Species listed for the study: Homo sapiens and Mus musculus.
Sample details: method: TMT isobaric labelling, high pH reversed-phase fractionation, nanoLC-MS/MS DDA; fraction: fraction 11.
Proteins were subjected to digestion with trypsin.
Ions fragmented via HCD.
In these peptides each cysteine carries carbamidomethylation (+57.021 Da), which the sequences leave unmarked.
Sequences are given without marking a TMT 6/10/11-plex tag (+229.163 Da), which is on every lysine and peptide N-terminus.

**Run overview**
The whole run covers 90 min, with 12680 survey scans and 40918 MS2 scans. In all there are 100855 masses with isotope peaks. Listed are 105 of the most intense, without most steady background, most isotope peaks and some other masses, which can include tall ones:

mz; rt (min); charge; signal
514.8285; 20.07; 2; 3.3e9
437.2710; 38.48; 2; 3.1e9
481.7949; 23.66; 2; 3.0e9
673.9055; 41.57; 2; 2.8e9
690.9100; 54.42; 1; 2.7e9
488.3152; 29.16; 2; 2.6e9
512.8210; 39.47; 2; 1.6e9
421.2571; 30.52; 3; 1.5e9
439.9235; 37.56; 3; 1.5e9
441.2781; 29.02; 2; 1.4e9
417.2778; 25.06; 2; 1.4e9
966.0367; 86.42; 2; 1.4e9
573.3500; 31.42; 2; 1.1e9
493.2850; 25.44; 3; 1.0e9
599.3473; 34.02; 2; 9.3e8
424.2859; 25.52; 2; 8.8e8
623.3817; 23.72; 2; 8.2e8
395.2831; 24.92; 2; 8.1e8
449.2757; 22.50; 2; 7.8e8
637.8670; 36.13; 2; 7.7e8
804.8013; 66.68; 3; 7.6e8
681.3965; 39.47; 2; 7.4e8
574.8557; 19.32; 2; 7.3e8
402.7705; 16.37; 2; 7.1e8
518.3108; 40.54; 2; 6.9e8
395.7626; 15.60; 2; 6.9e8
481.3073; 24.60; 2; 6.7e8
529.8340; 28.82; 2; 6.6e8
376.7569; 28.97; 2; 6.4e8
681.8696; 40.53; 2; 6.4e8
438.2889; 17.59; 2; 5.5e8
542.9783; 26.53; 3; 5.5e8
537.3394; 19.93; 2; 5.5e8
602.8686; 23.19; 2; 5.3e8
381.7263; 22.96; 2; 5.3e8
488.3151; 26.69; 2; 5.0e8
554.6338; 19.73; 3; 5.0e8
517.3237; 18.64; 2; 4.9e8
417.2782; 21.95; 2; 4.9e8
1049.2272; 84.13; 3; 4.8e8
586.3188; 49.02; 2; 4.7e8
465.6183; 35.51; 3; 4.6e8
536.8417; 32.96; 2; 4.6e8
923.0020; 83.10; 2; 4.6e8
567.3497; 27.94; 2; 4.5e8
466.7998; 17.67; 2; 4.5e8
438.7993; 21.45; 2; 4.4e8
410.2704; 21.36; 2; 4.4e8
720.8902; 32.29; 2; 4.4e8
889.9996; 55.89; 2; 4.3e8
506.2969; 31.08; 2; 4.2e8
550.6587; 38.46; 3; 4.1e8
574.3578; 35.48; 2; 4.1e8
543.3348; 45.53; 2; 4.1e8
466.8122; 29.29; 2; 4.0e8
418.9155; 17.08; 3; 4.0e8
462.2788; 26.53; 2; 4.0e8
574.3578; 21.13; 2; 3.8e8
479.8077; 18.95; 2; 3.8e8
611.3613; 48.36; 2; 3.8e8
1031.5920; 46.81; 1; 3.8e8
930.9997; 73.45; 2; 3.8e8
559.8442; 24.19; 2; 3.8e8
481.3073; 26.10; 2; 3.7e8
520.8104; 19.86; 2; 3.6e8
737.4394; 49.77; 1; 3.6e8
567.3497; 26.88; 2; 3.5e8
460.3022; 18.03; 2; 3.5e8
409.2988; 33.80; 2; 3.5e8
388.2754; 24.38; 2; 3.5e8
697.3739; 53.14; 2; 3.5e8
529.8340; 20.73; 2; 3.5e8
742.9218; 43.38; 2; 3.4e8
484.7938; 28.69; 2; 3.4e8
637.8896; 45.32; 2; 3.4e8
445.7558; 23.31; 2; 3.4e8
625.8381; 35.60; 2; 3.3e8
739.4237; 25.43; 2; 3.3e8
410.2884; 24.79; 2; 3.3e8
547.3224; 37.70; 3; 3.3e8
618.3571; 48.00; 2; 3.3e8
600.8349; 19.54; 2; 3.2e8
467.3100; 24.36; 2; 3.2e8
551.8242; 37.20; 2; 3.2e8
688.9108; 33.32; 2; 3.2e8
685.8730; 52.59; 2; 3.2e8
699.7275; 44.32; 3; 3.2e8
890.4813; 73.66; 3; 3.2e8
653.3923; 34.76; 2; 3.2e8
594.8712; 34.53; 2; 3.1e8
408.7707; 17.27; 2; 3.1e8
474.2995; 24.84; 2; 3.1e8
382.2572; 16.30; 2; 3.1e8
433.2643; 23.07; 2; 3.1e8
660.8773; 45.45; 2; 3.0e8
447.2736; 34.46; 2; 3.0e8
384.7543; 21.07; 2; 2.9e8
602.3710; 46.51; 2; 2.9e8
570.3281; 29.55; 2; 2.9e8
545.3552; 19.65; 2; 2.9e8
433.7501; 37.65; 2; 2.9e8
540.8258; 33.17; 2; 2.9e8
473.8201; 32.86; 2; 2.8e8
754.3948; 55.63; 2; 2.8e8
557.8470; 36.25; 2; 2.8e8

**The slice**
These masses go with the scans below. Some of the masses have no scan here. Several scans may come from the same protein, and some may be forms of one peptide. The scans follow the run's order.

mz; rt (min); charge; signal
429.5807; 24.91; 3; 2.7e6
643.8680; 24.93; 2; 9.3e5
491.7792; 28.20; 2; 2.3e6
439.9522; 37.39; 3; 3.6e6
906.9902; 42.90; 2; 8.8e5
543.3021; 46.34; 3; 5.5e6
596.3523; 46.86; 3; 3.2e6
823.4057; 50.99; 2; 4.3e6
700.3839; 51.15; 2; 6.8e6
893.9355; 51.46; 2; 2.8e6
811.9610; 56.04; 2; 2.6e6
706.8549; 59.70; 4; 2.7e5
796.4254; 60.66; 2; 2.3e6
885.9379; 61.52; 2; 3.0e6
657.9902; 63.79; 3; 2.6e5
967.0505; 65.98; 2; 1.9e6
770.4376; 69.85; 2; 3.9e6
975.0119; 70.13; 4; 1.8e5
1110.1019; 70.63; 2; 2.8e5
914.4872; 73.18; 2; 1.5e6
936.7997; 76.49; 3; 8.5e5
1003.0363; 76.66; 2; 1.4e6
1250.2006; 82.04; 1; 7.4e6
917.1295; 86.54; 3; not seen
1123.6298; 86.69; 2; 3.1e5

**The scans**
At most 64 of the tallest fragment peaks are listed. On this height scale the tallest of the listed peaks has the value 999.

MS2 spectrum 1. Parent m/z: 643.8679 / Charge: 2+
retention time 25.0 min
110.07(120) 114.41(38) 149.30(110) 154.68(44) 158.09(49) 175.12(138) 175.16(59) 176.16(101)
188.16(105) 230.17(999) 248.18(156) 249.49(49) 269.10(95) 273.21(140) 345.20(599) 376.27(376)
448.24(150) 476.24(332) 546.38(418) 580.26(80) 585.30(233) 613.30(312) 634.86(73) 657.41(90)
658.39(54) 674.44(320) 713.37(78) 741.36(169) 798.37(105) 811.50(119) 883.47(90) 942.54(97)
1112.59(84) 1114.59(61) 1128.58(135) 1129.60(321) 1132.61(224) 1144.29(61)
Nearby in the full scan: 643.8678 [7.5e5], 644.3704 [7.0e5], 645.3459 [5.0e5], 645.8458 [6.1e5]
Peptide candidates: {"DMHQGLK": "99%"}
Source protein: Transmembrane and coiled-coil domains protein 1 (Tmcc1, Q69ZZ6)
Peak identities:
376.27	y1
546.38	y3
674.44	y4
811.50	y5
942.54	y6
345.20	b1
476.24	b2
613.30	b3
741.36	b4
798.37	b5
657.41	y4-NH3
448.24	a2
585.30	a3
634.86	parent-H2O^2+
269.10	internal-MH
110.07	H immonium
230.17	intact tag

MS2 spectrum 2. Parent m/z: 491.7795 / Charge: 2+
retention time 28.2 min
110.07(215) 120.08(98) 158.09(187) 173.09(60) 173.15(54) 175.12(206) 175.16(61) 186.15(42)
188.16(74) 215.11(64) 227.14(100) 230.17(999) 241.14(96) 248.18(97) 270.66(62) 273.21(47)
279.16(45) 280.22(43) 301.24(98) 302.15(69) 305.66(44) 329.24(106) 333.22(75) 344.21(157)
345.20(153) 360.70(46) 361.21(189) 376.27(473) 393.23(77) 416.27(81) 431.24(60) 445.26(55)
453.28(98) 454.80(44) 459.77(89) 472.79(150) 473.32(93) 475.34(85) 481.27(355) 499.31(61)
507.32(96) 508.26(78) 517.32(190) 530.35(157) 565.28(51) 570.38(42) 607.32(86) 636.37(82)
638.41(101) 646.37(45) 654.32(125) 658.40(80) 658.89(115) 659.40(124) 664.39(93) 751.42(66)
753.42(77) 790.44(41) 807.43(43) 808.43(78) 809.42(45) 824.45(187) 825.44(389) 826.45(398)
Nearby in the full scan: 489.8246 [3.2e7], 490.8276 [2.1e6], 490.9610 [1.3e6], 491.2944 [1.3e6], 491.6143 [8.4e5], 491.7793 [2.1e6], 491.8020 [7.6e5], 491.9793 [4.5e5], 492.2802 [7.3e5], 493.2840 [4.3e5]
Peptide candidates: {"VSTFSGR": "99%"}
Source protein: Histone-lysine N-methyltransferase 2B (Kmt2b, O08550) (or a close relative)
Peak identities:
175.12	y1
654.32	y6
329.24	b1
416.27	b2
517.32	b3
664.39	b4
751.42	b5
808.43	b6
158.09	y1-NH3
215.11	y2-NH3
302.15	y3-NH3
499.31	b3-H2O
646.37	b4-H2O
301.24	a1
120.08	F immonium
230.17	intact tag

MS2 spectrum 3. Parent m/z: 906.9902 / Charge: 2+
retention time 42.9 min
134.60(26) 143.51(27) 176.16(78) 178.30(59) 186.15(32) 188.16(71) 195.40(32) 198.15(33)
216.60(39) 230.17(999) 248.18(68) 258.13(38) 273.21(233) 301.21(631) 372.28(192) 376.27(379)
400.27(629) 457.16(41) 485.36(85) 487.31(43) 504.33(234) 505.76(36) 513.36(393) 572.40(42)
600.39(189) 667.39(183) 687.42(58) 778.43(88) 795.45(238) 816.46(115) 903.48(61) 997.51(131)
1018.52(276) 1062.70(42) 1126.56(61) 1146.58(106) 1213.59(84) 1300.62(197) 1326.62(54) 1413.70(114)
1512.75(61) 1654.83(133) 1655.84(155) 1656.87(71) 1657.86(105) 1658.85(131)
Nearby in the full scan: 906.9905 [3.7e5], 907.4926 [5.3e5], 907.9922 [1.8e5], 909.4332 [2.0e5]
Peptide candidates: {"AVLSSESDQYQK": "99%"}
Source protein: Protein DOP1A (Dop1a, Q8BL99)
Peak identities:
376.27	y1
504.33	y2
667.39	y3
795.45	y4
997.51	y6
1126.56	y7
1213.59	y8
1300.62	y9
1413.70	y10
301.21	b1
400.27	b2
513.36	b3
600.39	b4
687.42	b5
816.46	b6
1018.52	b8
1146.58	b9
487.31	y2-NH3
778.43	y4-NH3
273.21	a1
372.28	a2
485.36	a3
230.17	intact tag

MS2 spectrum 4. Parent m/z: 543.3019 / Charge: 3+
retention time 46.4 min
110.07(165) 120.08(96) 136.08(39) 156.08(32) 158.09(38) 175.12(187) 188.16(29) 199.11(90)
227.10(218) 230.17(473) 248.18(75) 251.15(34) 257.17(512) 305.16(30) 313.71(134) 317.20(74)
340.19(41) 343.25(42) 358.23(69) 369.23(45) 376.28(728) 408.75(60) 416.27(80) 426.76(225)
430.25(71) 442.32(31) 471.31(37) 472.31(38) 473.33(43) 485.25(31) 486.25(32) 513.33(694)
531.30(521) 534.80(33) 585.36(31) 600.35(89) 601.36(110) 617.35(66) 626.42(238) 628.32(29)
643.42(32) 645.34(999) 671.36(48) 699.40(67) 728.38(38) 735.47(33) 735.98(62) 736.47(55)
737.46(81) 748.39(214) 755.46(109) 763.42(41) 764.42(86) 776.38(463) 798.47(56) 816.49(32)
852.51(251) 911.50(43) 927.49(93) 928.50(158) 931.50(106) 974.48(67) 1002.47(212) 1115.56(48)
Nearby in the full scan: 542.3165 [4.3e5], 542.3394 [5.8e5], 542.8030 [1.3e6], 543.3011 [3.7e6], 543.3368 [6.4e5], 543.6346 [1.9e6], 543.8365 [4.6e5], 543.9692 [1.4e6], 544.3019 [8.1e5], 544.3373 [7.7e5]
Peptide candidates: {"SVDNMPELHK": "99%"}
Source protein: PR domain zinc finger protein 2 (Prdm2, A2A7B5)
Peak identities:
376.28	y1
513.33	y2
257.17	y2^2+
626.42	y3
313.71	y3^2+
755.46	y4
852.51	y5
426.76	y5^2+
317.20	b1
416.27	b2
531.30	b3
645.34	b4
776.38	b5
1002.47	b7
1115.56	b8
369.23	y4-H2O^2+
628.32	b4-NH3
617.35	a4
748.39	a5
974.48	a7
199.11	internal-PE-CO
227.10	internal-PE
251.15	internal-LH
340.19	internal-PEL
110.07	H immonium
230.17	intact tag

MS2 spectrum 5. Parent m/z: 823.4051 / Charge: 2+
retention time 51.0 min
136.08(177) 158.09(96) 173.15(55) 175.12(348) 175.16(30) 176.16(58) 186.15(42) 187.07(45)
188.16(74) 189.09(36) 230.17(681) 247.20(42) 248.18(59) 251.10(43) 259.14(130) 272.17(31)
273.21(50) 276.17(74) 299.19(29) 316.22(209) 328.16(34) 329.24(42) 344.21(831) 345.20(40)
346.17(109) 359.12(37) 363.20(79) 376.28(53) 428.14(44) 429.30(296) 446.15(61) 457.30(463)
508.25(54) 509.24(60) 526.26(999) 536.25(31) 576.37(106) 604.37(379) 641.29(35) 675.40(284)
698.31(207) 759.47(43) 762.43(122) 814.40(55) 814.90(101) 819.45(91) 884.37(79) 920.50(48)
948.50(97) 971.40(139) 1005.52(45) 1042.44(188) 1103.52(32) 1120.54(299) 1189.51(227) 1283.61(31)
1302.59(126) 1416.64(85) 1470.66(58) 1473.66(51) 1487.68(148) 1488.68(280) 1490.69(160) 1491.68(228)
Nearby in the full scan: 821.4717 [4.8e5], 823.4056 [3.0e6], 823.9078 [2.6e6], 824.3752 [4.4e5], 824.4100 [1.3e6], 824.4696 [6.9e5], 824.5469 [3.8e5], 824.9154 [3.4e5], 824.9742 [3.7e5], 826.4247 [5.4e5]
Peptide candidates: {"NLFASGEGDYSTR": "99%"}
Source protein: Prolyl 4-hydroxylase subunit alpha-1 (P4ha1, Q60715)
Peak identities:
175.12	y1
276.17	y2
363.20	y3
526.26	y4
641.29	y5
698.31	y6
884.37	y8
971.40	y9
1042.44	y10
1189.51	y11
1302.59	y12
344.21	b1
457.30	b2
604.37	b3
675.40	b4
762.43	b5
819.45	b6
948.50	b7
1005.52	b8
1120.54	b9
1283.61	b10
158.09	y1-NH3
259.14	y2-NH3
346.17	y3-NH3
508.25	y4-H2O
509.24	y4-NH3
1103.52	b9-NH3
316.22	a1
429.30	a2
576.37	a3
920.50	a7
814.40	parent-H2O^2+
814.90	parent-NH3^2+
187.07	internal-GE
189.09	internal-ST
251.10	internal-YS
359.12	internal-GEGD
136.08	Y immonium
230.17	intact tag

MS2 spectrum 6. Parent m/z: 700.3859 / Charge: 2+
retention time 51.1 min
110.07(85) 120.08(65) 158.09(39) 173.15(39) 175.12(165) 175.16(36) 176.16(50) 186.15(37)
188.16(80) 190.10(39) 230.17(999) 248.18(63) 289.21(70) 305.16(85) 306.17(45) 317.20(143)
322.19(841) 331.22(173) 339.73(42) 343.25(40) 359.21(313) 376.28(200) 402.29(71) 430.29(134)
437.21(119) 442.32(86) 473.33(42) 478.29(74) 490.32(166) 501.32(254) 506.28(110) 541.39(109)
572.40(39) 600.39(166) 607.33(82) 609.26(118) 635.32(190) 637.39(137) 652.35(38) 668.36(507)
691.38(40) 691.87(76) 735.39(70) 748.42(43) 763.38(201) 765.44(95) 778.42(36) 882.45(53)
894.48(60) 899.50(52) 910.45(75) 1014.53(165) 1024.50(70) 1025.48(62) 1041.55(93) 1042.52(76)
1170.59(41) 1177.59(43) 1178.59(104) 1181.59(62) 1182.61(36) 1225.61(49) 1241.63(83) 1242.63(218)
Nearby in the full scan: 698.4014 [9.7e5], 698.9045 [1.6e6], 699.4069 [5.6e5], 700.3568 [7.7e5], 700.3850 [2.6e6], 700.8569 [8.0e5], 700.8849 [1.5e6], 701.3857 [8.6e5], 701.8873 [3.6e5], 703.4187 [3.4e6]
Peptide candidates: {"EFEQFNK": "99%"}
Source protein: Syndetin (Vps50, Q8CI71)
Peak identities:
376.28	y1
490.32	y2
637.39	y3
765.44	y4
894.48	y5
1041.55	y6
359.21	b1
506.28	b2
635.32	b3
763.38	b4
910.45	b5
1024.50	b6
748.42	y4-NH3
331.22	a1
478.29	a2
607.33	a3
735.39	a4
882.45	a5
691.38	parent-H2O^2+
691.87	parent-NH3^2+
120.08	F immonium
230.17	intact tag

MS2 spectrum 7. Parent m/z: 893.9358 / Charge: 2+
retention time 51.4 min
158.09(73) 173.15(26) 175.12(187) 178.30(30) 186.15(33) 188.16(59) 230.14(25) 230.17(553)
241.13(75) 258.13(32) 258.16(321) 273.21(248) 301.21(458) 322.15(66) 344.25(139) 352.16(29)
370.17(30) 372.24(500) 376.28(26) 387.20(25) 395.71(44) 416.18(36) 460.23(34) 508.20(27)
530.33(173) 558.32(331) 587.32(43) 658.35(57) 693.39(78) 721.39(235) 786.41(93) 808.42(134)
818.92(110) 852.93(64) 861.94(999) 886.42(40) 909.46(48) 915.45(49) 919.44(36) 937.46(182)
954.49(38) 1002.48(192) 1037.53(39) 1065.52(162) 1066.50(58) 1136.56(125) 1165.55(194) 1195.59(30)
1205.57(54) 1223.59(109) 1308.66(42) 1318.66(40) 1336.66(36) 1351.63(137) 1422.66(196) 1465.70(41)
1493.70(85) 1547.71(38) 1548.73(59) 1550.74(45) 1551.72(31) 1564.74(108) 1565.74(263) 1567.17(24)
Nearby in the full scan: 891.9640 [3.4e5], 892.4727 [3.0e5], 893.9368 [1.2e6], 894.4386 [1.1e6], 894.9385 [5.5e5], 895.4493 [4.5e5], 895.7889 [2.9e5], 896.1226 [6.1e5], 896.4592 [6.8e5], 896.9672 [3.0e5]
Peptide candidates: {"AAWYSEQASIEM[+15.9949]R": "99%"}
Source protein: C-terminal-binding protein 1 (Ctbp1, O88712)
Peak identities:
175.12	y1
322.15	y2
301.21	b1
372.24	b2
558.32	b3
721.39	b4
808.42	b5
937.46	b6
1065.52	b7
1136.56	b8
1223.59	b9
158.09	y1-NH3
258.16	y2-CH4SO
387.20	y3-CH4SO
587.32	y5-CH4SO
658.35	y6-CH4SO
786.41	y7-CH4SO
915.45	y8-CH4SO
1002.48	y9-CH4SO
1165.55	y10-CH4SO
1351.63	y11-CH4SO
1422.66	y12-CH4SO
919.44	b6-H2O
1205.57	b9-H2O
1318.66	b10-H2O
273.21	a1
344.25	a2
530.33	a3
693.39	a4
909.46	a6
1037.53	a7
1195.59	a9
861.94	parent-CH4SO^2+
258.13	internal-AW
416.18	internal-SEQA
508.20	internal-YSEQ
230.17	intact tag

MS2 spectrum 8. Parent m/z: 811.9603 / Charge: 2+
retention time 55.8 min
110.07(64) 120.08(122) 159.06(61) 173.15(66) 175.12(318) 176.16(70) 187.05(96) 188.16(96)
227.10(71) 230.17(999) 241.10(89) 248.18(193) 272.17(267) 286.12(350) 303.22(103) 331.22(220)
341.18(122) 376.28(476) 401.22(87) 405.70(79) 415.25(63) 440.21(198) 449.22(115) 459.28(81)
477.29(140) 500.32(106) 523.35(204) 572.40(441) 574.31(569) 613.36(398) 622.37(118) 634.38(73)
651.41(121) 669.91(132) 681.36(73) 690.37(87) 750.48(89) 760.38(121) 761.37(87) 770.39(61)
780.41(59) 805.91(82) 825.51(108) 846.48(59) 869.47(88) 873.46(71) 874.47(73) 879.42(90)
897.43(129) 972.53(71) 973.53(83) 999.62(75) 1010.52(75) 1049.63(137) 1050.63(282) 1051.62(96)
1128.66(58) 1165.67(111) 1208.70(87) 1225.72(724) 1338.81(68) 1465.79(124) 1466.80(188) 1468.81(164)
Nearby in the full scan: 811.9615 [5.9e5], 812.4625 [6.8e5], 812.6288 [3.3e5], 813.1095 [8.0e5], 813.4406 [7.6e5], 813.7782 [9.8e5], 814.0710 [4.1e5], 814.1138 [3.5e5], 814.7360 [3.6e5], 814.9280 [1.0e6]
Peptide candidates: {"TQN[+0.9840]GEIVQFK": "99%"}
Source protein: Disco-interacting protein 2 homolog B (Dip2b, Q3UH60)
Peak identities:
376.28	y1
523.35	y2
651.41	y3
750.48	y4
1049.63	y7
331.22	b1
459.28	b2
574.31	b3
760.38	b5
873.46	b6
972.53	b7
634.38	y3-NH3
303.22	a1
120.08	F immonium
230.17	intact tag
874.47	b6 isotope
973.53	b7 isotope

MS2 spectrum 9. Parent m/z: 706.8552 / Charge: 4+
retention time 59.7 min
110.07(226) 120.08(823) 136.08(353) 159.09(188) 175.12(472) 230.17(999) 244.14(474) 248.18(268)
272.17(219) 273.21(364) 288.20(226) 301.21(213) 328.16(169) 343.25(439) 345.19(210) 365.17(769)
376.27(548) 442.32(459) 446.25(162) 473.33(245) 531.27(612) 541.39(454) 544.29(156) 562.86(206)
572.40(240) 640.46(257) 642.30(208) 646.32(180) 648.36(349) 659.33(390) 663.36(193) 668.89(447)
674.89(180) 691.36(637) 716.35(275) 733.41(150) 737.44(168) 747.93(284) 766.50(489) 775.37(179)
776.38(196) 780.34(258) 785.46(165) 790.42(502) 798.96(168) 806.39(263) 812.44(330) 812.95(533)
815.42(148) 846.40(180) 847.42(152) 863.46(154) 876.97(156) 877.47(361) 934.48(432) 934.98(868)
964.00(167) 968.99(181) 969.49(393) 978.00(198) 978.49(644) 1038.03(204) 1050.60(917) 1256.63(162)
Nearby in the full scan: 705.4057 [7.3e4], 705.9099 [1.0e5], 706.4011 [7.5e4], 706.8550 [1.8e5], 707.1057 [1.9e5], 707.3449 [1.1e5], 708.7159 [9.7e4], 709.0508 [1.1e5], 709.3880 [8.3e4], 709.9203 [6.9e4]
Peptide candidates: {"IVVVAEQRPDASEEDSFQWM[+15.9949]SR": "90%"}
Source protein: Disco-interacting protein 2 homolog B (Dip2b, Q3UH60)
Peak identities:
175.12	y1
343.25	b1
442.32	b2
541.39	b3
640.46	b4
562.86	b8^2+
668.89	b10^2+
747.93	b12^2+
812.44	b13^2+
876.97	b14^2+
934.48	b15^2+
978.00	b16^2+
244.14	y2-H2O
531.27	y4-CH4SO
659.33	y5-CH4SO
806.39	y6-CH4SO
968.99	b16-H2O^2+
969.49	b16-NH3^2+
120.08	F immonium
159.09	W immonium
230.17	intact tag
812.95	b13^2+ isotope
934.98	b15^2+ isotope

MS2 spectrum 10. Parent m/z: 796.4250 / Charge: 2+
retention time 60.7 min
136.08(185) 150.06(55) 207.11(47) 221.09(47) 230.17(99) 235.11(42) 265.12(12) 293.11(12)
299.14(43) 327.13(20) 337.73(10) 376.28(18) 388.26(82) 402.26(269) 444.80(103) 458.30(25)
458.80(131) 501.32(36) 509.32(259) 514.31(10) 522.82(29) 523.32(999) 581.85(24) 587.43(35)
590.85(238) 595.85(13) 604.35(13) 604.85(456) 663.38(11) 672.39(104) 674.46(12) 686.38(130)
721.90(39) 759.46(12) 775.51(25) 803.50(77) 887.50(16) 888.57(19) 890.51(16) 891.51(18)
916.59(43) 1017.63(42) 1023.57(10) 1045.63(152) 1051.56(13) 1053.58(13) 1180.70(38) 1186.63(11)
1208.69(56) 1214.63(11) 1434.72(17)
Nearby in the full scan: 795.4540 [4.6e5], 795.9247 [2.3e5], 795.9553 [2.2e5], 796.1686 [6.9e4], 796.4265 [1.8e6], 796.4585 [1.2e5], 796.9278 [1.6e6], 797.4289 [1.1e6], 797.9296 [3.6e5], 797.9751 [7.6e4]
Peptide candidates: {"KSEIEYYAM": "99%"}
Source protein: Large ribosomal subunit protein eL30 (Rpl30, P62889)
Peak identities:
150.06	y1
221.09	y2
587.43	b1
674.46	b2
803.50	b3
916.59	b4
458.80	b4^2+
1045.63	b5
523.32	b5^2+
1208.69	b6
604.85	b6^2+
686.38	b7^2+
721.90	b8^2+
514.31	b5-H2O^2+
595.85	b6-H2O^2+
775.51	a3
1017.63	a5
1180.70	a6
207.11	internal-YA-CO
235.11	internal-YA
265.12	internal-EY-CO
293.11	internal-EY
299.14	internal-YY-CO
327.13	internal-YY
136.08	Y immonium
230.17	intact tag

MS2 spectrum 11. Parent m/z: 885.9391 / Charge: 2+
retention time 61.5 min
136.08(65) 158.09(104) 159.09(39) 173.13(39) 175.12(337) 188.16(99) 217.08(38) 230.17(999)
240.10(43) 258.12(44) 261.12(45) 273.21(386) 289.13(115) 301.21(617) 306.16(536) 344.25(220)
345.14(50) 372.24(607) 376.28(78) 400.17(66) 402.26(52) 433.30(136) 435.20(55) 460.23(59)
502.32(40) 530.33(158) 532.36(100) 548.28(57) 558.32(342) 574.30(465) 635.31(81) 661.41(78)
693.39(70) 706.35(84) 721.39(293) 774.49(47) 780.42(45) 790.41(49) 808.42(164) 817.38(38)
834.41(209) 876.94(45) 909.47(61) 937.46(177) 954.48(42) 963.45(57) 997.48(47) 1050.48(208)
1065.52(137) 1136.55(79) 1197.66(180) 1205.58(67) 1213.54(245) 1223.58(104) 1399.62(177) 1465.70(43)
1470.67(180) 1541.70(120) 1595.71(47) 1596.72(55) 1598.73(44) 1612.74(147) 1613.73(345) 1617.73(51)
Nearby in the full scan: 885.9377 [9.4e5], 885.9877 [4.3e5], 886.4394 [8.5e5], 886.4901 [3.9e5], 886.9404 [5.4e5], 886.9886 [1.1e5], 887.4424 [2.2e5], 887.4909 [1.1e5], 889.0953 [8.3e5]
Compared with scan 7, this peptide measures about 15.99 Da lighter. The peaks in common include scan 7's b3, b4, b5, b6, b7, b8, b9 and y1. Moved by the same mass: that scan's y2 to 306.16.
Peptide candidates: {"AAWYSEQASIEMR": "99%"}
Source protein: C-terminal-binding protein 1 (Ctbp1, O88712)
Peak identities:
175.12	y1
306.16	y2
435.20	y3
548.28	y4
635.31	y5
706.35	y6
834.41	y7
963.45	y8
1050.48	y9
1213.54	y10
1399.62	y11
1470.67	y12
301.21	b1
372.24	b2
558.32	b3
721.39	b4
808.42	b5
937.46	b6
1065.52	b7
1136.55	b8
1223.58	b9
1465.70	b11
158.09	y1-NH3
289.13	y2-NH3
817.38	y7-NH3
790.41	b5-H2O
1205.58	b9-H2O
273.21	a1
344.25	a2
530.33	a3
693.39	a4
780.42	a5
909.47	a6
217.08	internal-SE
258.12	internal-AW
345.14	internal-SEQ
136.08	Y immonium
159.09	W immonium
230.17	intact tag

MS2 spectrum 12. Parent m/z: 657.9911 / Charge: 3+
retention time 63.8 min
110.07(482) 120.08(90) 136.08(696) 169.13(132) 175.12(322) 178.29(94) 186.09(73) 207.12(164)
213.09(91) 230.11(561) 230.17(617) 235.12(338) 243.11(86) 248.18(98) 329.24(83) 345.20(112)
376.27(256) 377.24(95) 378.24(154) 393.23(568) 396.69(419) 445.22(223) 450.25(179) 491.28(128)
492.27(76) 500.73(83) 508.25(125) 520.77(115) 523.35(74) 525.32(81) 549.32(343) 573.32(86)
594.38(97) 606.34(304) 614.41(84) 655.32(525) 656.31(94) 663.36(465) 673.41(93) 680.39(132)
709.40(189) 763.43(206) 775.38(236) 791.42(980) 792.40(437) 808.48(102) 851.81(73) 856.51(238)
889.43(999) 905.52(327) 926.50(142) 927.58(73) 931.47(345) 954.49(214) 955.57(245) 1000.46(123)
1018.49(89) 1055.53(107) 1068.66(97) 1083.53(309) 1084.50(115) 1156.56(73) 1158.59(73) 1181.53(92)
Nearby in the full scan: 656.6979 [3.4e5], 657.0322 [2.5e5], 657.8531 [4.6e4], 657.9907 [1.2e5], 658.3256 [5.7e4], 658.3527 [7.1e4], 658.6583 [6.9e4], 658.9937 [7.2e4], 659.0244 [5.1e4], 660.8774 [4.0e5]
Peptide candidates: {"YGVGGQYEPHFDFAR": "99%"}
Source protein: Prolyl 4-hydroxylase subunit alpha-1 (P4ha1, Q60715)
Peak identities:
175.12	y1
508.25	y4
655.32	y5
396.69	y6^2+
889.43	y7
445.22	y7^2+
1181.53	y9
450.25	b2
549.32	b3
606.34	b4
663.36	b5
791.42	b6
954.49	b7
1083.53	b8
1000.46	y8-H2O
500.73	y8-H2O^2+
926.50	a7
1055.53	a8
186.09	internal-GQ
207.12	internal-PH-CO
235.12	internal-PH
243.11	internal-GGQ
110.07	H immonium
120.08	F immonium
136.08	Y immonium
230.17	intact tag

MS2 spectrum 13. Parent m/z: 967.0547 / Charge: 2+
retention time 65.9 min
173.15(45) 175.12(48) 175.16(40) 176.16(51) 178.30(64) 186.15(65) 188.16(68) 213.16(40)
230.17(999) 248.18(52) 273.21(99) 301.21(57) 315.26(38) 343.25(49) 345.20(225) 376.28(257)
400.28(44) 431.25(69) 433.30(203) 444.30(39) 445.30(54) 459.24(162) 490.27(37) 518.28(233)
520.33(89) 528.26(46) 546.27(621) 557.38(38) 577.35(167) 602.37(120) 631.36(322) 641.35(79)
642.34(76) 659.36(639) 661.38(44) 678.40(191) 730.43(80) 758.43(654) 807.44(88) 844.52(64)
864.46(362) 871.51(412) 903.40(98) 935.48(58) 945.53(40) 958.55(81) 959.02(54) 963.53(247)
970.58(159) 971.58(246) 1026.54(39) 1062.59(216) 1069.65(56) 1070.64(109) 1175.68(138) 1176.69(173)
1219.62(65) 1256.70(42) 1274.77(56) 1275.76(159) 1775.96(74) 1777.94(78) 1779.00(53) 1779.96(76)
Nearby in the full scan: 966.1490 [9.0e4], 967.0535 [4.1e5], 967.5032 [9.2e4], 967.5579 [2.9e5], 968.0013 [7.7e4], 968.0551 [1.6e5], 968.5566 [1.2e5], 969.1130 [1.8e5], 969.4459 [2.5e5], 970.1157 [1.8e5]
Peptide candidates: {"DNSIVIVVGETGSGK": "99%"}
Source protein: Pre-mRNA-splicing factor ATP-dependent RNA helicase PRP16 (Dhx38, Q80X98)
Peak identities:
376.28	y1
433.30	y2
520.33	y3
577.35	y4
678.40	y5
807.44	y6
864.46	y7
963.53	y8
1062.59	y9
1175.68	y10
345.20	b1
459.24	b2
546.27	b3
659.36	b4
758.43	b5
871.51	b6
970.58	b7
1069.65	b8
661.38	y5-NH3
945.53	y8-H2O
528.26	b3-H2O
641.35	b4-H2O
518.28	a3
631.36	a4
730.43	a5
958.55	parent-NH3^2+
213.16	internal-IV
230.17	intact tag
1176.69	y10 isotope

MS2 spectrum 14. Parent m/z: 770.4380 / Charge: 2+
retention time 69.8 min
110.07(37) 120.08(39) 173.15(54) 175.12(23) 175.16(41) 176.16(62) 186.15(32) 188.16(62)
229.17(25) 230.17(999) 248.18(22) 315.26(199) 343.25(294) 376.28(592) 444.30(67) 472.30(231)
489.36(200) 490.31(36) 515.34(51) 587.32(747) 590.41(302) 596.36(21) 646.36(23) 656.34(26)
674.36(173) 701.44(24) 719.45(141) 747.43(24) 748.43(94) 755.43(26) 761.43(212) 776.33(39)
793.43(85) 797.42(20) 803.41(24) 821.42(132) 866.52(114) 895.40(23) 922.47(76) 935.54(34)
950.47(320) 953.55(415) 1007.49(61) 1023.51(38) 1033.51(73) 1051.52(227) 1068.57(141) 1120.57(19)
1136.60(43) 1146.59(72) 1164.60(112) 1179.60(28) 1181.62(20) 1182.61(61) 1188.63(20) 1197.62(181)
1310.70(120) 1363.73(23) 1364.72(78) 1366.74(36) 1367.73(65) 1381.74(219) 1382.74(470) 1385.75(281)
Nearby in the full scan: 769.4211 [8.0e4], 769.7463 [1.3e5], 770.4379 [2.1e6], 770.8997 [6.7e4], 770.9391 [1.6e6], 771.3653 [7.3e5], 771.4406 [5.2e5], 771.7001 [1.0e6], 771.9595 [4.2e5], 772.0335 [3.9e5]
Peptide candidates: {"LEDSFETLK": "99%"}
Source protein: Transmembrane and coiled-coil domains protein 1 (Tmcc1, Q69ZZ6)
Peak identities:
376.28	y1
489.36	y2
590.41	y3
719.45	y4
866.52	y5
953.55	y6
1068.57	y7
1197.62	y8
343.25	b1
472.30	b2
587.32	b3
674.36	b4
821.42	b5
950.47	b6
1051.52	b7
1164.60	b8
701.44	y4-H2O
935.54	y6-H2O
1179.60	y8-H2O
656.34	b4-H2O
803.41	b5-H2O
1033.51	b7-H2O
1146.59	b8-H2O
315.26	a1
444.30	a2
646.36	a4
793.43	a5
922.47	a6
1023.51	a7
1136.60	a8
761.43	parent-H2O^2+
120.08	F immonium
230.17	intact tag

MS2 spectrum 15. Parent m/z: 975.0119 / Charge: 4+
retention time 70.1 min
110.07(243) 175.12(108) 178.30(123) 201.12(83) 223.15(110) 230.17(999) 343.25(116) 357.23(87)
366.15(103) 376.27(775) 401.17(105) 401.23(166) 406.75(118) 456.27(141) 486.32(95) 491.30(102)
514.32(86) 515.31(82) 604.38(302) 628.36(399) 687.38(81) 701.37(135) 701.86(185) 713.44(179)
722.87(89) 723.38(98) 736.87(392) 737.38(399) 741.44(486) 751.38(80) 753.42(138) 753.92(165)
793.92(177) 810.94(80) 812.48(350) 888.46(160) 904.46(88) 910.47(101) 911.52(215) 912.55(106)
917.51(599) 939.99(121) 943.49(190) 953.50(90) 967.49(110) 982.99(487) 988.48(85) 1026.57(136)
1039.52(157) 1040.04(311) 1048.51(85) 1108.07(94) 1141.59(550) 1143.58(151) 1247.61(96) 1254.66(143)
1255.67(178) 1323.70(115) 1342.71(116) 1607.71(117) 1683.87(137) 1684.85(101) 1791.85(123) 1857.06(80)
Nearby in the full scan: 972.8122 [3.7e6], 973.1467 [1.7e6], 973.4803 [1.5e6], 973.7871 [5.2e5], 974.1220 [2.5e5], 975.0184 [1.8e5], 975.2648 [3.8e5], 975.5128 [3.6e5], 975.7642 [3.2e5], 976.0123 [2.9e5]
Peptide candidates: {"GNLGGIAVDDISINNHISQEDCAKPTDLDK": "99%"}
Source protein: Neuropilin-1 (Nrp1, P97333)
Peak identities:
376.27	y1
491.30	y2
604.38	y3
917.51	y6
753.42	y9^2+
982.99	y13^2+
1108.07	y15^2+
401.23	b2
514.32	b3
628.36	b5
741.44	b6
812.48	b7
1026.57	b9
1141.59	b10
910.47	b16^2+
1323.70	b12-H2O
486.32	a3
713.44	a6
201.12	internal-IS
366.15	internal-NNH
401.17	internal-AVDD
110.07	H immonium
230.17	intact tag
753.92	y9^2+ isotope

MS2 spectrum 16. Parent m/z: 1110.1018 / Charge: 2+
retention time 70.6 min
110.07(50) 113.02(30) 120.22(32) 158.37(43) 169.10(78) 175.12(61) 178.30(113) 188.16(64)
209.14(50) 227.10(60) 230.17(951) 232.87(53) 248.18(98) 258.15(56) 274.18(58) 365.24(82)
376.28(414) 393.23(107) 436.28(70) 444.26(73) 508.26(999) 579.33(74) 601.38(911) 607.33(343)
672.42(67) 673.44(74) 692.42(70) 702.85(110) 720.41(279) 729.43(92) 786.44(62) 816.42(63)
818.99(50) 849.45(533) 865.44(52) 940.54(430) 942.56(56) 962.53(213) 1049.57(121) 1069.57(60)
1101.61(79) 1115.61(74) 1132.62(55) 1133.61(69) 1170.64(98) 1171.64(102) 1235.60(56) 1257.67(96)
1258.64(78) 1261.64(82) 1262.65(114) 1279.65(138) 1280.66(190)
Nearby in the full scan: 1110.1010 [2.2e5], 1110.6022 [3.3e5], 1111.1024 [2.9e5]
Peptide candidates: {"YDVLELSTEPGGGAPQK": "99%"}
Source protein: Pleckstrin homology domain-containing family H member 3 (Plekhh3, Q8VCE9)
Peak identities:
376.28	y1
601.38	y3
672.42	y4
729.43	y5
940.54	y8
1069.57	y9
1170.64	y10
1257.67	y11
393.23	b1
508.26	b2
607.33	b3
720.41	b4
849.45	b5
962.53	b6
1049.57	b7
1279.65	b9
1132.62	b8-H2O
1261.64	b9-H2O
365.24	a1
579.33	a3
692.42	a4
169.10	internal-AP
230.17	intact tag
1133.61	b8-H2O isotope
1171.64	y10 isotope
1262.65	b9-H2O isotope
1280.66	b9 isotope

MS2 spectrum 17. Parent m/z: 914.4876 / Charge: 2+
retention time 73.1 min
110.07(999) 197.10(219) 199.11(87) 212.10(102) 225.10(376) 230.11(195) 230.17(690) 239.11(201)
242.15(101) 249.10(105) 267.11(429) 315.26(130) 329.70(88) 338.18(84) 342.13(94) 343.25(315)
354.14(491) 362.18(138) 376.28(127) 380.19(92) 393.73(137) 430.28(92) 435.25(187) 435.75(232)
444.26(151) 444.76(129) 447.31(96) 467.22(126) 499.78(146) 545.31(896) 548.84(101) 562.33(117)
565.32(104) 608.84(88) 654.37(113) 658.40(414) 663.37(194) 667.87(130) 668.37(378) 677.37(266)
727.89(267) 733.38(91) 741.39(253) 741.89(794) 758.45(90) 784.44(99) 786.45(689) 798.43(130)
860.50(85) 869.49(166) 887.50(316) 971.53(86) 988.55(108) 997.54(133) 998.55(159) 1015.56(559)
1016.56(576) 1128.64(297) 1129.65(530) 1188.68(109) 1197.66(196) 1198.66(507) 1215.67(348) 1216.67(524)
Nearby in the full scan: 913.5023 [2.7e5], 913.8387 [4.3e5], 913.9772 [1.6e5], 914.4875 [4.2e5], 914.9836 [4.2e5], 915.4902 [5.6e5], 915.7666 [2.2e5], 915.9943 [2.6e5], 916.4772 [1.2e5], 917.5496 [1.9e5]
Peptide candidates: {"LSDLQTQLSHEIQS": "99%"}
Source protein: DNA-directed RNA polymerase II subunit RPB3 (Polr2c, P97760)
Peak identities:
343.25	b1
430.28	b2
545.31	b3
658.40	b4
786.45	b5
887.50	b6
1015.56	b7
1128.64	b8
1215.67	b9
741.39	b11^2+
869.49	b6-H2O
997.54	b7-H2O
1197.66	b9-H2O
315.26	a1
758.45	a5
197.10	internal-SH-CO
212.10	internal-QT-H2O
225.10	internal-SH
230.11	internal-QT
239.11	internal-HE-CO
242.15	internal-LQ
249.10	internal-HE-H2O
267.11	internal-HE
338.18	internal-LSH
354.14	internal-SHE
362.18	internal-HEI-H2O
380.19	internal-HEI
467.22	internal-LSHE
110.07	H immonium
230.17	intact tag
998.55	b7-H2O isotope
1016.56	b7 isotope

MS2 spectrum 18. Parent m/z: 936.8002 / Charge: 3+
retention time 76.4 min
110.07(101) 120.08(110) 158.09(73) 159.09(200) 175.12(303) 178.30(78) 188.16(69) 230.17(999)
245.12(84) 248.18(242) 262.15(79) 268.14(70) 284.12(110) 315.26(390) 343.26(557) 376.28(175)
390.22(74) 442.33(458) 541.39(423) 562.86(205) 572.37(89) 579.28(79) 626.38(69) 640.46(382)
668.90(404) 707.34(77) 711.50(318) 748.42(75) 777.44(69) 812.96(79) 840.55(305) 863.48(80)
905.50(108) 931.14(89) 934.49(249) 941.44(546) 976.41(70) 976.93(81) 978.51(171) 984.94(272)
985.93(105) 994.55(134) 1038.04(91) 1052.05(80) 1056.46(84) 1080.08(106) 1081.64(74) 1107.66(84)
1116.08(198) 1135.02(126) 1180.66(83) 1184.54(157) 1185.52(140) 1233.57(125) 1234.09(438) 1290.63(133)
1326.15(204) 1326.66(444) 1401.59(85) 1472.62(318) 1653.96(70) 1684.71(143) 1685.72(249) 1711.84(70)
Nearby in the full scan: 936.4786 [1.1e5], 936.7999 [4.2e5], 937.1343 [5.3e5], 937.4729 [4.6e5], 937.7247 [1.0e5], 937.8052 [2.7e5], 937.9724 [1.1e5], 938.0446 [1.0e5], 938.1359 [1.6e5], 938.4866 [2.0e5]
Relative to scan 9, the neutral mass is about 16.01 Da lighter. Recurring here: that scan's b1, b2, b3, b4, b8^2+, b10^2+, b15^2+ and y1.
Peptide candidates: {"IVVVAEQRPDASEEDSFQWMSR": "99%"}
Source protein: Disco-interacting protein 2 homolog B (Dip2b, Q3UH60)
Peak identities:
175.12	y1
262.15	y2
579.28	y4
707.34	y5
941.44	y7
1056.46	y8
1185.52	y9
1401.59	y11
1472.62	y12
1684.71	y14
984.94	y16^2+
1233.57	y21^2+
343.26	b1
442.33	b2
541.39	b3
640.46	b4
711.50	b5
840.55	b6
562.86	b8^2+
668.90	b10^2+
934.49	b15^2+
158.09	y1-NH3
245.12	y2-NH3
976.41	y16-NH3^2+
1107.66	b8-NH3
315.26	a1
931.14	parent-NH3^3+
120.08	F immonium
159.09	W immonium
230.17	intact tag
1685.72	y14 isotope

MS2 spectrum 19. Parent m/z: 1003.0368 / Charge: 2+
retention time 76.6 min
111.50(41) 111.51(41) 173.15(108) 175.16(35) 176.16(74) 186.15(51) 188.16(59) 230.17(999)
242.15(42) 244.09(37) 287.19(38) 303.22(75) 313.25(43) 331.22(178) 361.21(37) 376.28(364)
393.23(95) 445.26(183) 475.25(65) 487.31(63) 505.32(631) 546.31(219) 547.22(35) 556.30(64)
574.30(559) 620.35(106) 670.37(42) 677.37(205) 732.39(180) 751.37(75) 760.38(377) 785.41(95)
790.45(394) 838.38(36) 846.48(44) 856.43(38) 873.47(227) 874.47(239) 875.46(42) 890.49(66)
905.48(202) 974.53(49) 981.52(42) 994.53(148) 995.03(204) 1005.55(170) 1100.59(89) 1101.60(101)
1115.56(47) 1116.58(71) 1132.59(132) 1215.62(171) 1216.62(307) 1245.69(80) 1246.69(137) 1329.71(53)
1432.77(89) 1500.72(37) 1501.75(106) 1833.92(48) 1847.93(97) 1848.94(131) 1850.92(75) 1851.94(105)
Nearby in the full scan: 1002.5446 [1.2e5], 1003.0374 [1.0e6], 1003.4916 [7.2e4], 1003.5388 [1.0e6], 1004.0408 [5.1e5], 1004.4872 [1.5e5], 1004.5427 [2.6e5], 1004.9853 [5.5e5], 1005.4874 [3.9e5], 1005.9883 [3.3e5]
Peptide candidates: {"TNEWLQVDLGDEK": "99%"}
Source protein: Neuropilin-1 (Nrp1, P97333)
Peak identities:
376.28	y1
505.32	y2
620.35	y3
677.37	y4
790.45	y5
905.48	y6
1132.59	y8
1245.69	y9
331.22	b1
445.26	b2
574.30	b3
760.38	b4
873.47	b5
1100.59	b7
1215.62	b8
487.31	y2-H2O
556.30	b3-H2O
303.22	a1
546.31	a3
732.39	a4
994.53	parent-NH3^2+
242.15	internal-LQ
244.09	internal-NE
230.17	intact tag
874.47	b5 isotope
995.03	parent-NH3^2+ isotope
1101.60	b7 isotope

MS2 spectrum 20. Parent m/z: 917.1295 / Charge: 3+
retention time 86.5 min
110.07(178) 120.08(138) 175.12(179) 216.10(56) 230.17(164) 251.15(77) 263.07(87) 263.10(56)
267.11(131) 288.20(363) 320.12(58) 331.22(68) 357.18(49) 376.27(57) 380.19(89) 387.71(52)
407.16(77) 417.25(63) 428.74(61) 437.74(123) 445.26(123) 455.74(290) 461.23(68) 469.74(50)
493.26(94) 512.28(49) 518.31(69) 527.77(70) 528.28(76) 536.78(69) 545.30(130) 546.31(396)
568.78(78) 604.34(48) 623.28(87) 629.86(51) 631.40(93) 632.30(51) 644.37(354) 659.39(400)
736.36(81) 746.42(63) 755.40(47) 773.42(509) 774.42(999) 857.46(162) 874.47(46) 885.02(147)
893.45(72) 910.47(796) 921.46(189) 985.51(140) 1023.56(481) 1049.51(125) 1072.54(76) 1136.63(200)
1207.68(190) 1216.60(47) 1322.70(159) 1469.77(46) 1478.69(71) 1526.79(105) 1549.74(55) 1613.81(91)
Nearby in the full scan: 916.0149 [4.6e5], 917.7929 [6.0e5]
Peptide candidates: {"TNTLDM[+15.9949]QSSGFDALLHEVQEIR": "99%"}
Source protein: Transmembrane and coiled-coil domains protein 1 (Tmcc1, Q69ZZ6)
Peak identities:
175.12	y1
288.20	y2
417.25	y3
545.30	y4
644.37	y5
773.42	y6
910.47	y7
455.74	y7^2+
1023.56	y8
512.28	y8^2+
1207.68	y10
604.34	y10^2+
1322.70	y11
1469.77	y12
1526.79	y13
1613.81	y14
331.22	b1
445.26	b2
546.31	b3
659.39	b4
774.42	b5
921.46	b6
1049.51	b7
528.28	y4-NH3
755.40	y6-H2O
893.45	y7-NH3
857.46	b6-CH4SO
985.51	b7-CH4SO
1072.54	b8-CH4SO
1216.60	b10-CH4SO
1478.69	b12-CH4SO
1549.74	b13-CH4SO
518.31	a3
631.40	a4
746.42	a5
216.10	internal-NT
251.15	internal-LH
263.07	internal-DM[+15.9949]
263.10	internal-FD
267.11	internal-HE
320.12	internal-GFD
357.18	internal-EVQ
380.19	internal-LHE
407.16	internal-SGFD
110.07	H immonium
120.08	F immonium
230.17	intact tag

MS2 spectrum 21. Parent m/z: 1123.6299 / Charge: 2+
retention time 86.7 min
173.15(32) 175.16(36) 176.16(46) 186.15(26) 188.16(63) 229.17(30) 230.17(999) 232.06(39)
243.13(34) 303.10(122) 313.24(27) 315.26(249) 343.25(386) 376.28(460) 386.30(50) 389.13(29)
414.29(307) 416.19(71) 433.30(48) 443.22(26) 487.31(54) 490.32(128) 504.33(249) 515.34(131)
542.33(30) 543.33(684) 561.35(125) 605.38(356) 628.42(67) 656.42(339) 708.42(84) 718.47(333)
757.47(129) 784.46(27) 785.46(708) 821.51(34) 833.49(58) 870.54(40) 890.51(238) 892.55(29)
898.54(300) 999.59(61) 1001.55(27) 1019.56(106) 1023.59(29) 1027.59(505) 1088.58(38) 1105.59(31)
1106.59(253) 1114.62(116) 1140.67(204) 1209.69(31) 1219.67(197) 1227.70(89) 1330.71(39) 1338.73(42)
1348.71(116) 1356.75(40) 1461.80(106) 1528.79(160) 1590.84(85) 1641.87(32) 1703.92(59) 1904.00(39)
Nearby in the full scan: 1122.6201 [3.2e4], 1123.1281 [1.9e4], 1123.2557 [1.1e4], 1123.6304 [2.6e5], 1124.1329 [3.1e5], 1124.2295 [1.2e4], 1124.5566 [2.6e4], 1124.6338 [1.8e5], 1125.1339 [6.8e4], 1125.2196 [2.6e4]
Peptide candidates: {"LAELELELSEGDITQK": "99%"}
Source protein: Disco-interacting protein 2 homolog B (Dip2b, Q3UH60) (or a close relative)
Peak identities:
376.28	y1
504.33	y2
605.38	y3
718.47	y4
833.49	y5
890.51	y6
1019.56	y7
1106.59	y8
1219.67	y9
1348.71	y10
1461.80	y11
1590.84	y12
1703.92	y13
1904.00	y15
343.25	b1
414.29	b2
543.33	b3
656.42	b4
785.46	b5
898.54	b6
1027.59	b7
1140.67	b8
1227.70	b9
1356.75	b10
1528.79	b12
1641.87	b13
487.31	y2-NH3
1001.55	y7-H2O
1088.58	y8-H2O
1330.71	y10-H2O
1209.69	b9-H2O
1338.73	b10-H2O
315.26	a1
386.30	a2
515.34	a3
628.42	a4
757.47	a5
870.54	a6
999.59	a7
1114.62	parent-H2O^2+
243.13	internal-EL
389.13	internal-SEGD
443.22	internal-AELE
230.17	intact tag

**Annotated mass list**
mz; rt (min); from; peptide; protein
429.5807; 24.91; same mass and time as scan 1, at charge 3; DMHQGLK; Tmcc1
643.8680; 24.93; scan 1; DMHQGLK; Tmcc1
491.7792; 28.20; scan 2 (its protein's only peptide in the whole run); VSTFSGR; Kmt2b (or a close relative) (rests on one peptide)
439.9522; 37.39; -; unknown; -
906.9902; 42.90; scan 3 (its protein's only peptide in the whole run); AVLSSESDQYQK; Dop1a (rests on one peptide)
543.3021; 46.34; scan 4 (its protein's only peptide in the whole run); SVDNMPELHK; Prdm2 (rests on one peptide)
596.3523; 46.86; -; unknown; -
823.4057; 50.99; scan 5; NLFASGEGDYSTR; P4ha1
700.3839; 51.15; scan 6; EFEQFNK; Vps50
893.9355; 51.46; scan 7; AAWYSEQASIEM[+15.9949]R; Ctbp1
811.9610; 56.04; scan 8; TQN[+0.9840]GEIVQFK; Dip2b
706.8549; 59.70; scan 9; IVVVAEQRPDASEEDSFQWM[+15.9949]SR; Dip2b
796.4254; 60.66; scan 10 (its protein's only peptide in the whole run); KSEIEYYAM; Rpl30 (rests on one peptide)
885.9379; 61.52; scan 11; AAWYSEQASIEMR; Ctbp1
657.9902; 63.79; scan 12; YGVGGQYEPHFDFAR; P4ha1
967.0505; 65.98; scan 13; DNSIVIVVGETGSGK; Dhx38
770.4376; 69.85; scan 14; LEDSFETLK; Tmcc1
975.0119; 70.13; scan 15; GNLGGIAVDDISINNHISQEDCAKPTDLDK; Nrp1
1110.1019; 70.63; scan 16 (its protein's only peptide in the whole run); YDVLELSTEPGGGAPQK; Plekhh3 (rests on one peptide)
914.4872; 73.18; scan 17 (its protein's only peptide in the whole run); LSDLQTQLSHEIQS; Polr2c (rests on one peptide)
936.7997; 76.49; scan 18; IVVVAEQRPDASEEDSFQWMSR; Dip2b
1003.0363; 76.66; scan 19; TNEWLQVDLGDEK; Nrp1
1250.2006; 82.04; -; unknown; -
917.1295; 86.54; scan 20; TNTLDM[+15.9949]QSSGFDALLHEVQEIR; Tmcc1
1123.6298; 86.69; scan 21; LAELELELSEGDITQK; Dip2b (or a close relative)

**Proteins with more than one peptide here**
- Scans 1, 14 and 20: 3 peptides of Transmembrane and coiled-coil domains protein 1 (Tmcc1, Q69ZZ6). These scans cover residues 320-326, 445-466 and 472-480 of its 649 residues.
- Scans 5 and 12: 2 peptides of Prolyl 4-hydroxylase subunit alpha-1 (P4ha1, Q60715). These scans cover residues 420-434 and 487-499 of its 534 residues.
- Scans 8, 9, 18 and 21: 3 peptides of Disco-interacting protein 2 homolog B (Dip2b, Q3UH60). These scans cover residues 24-39, 469-478 and 857-878 of its 1574 residues. 1 of the peptides could also come from a close relative.
- Scans 15 and 19: 2 peptides of Neuropilin-1 (Nrp1, P97333). These scans cover residues 481-493 and 788-817 of its 923 residues.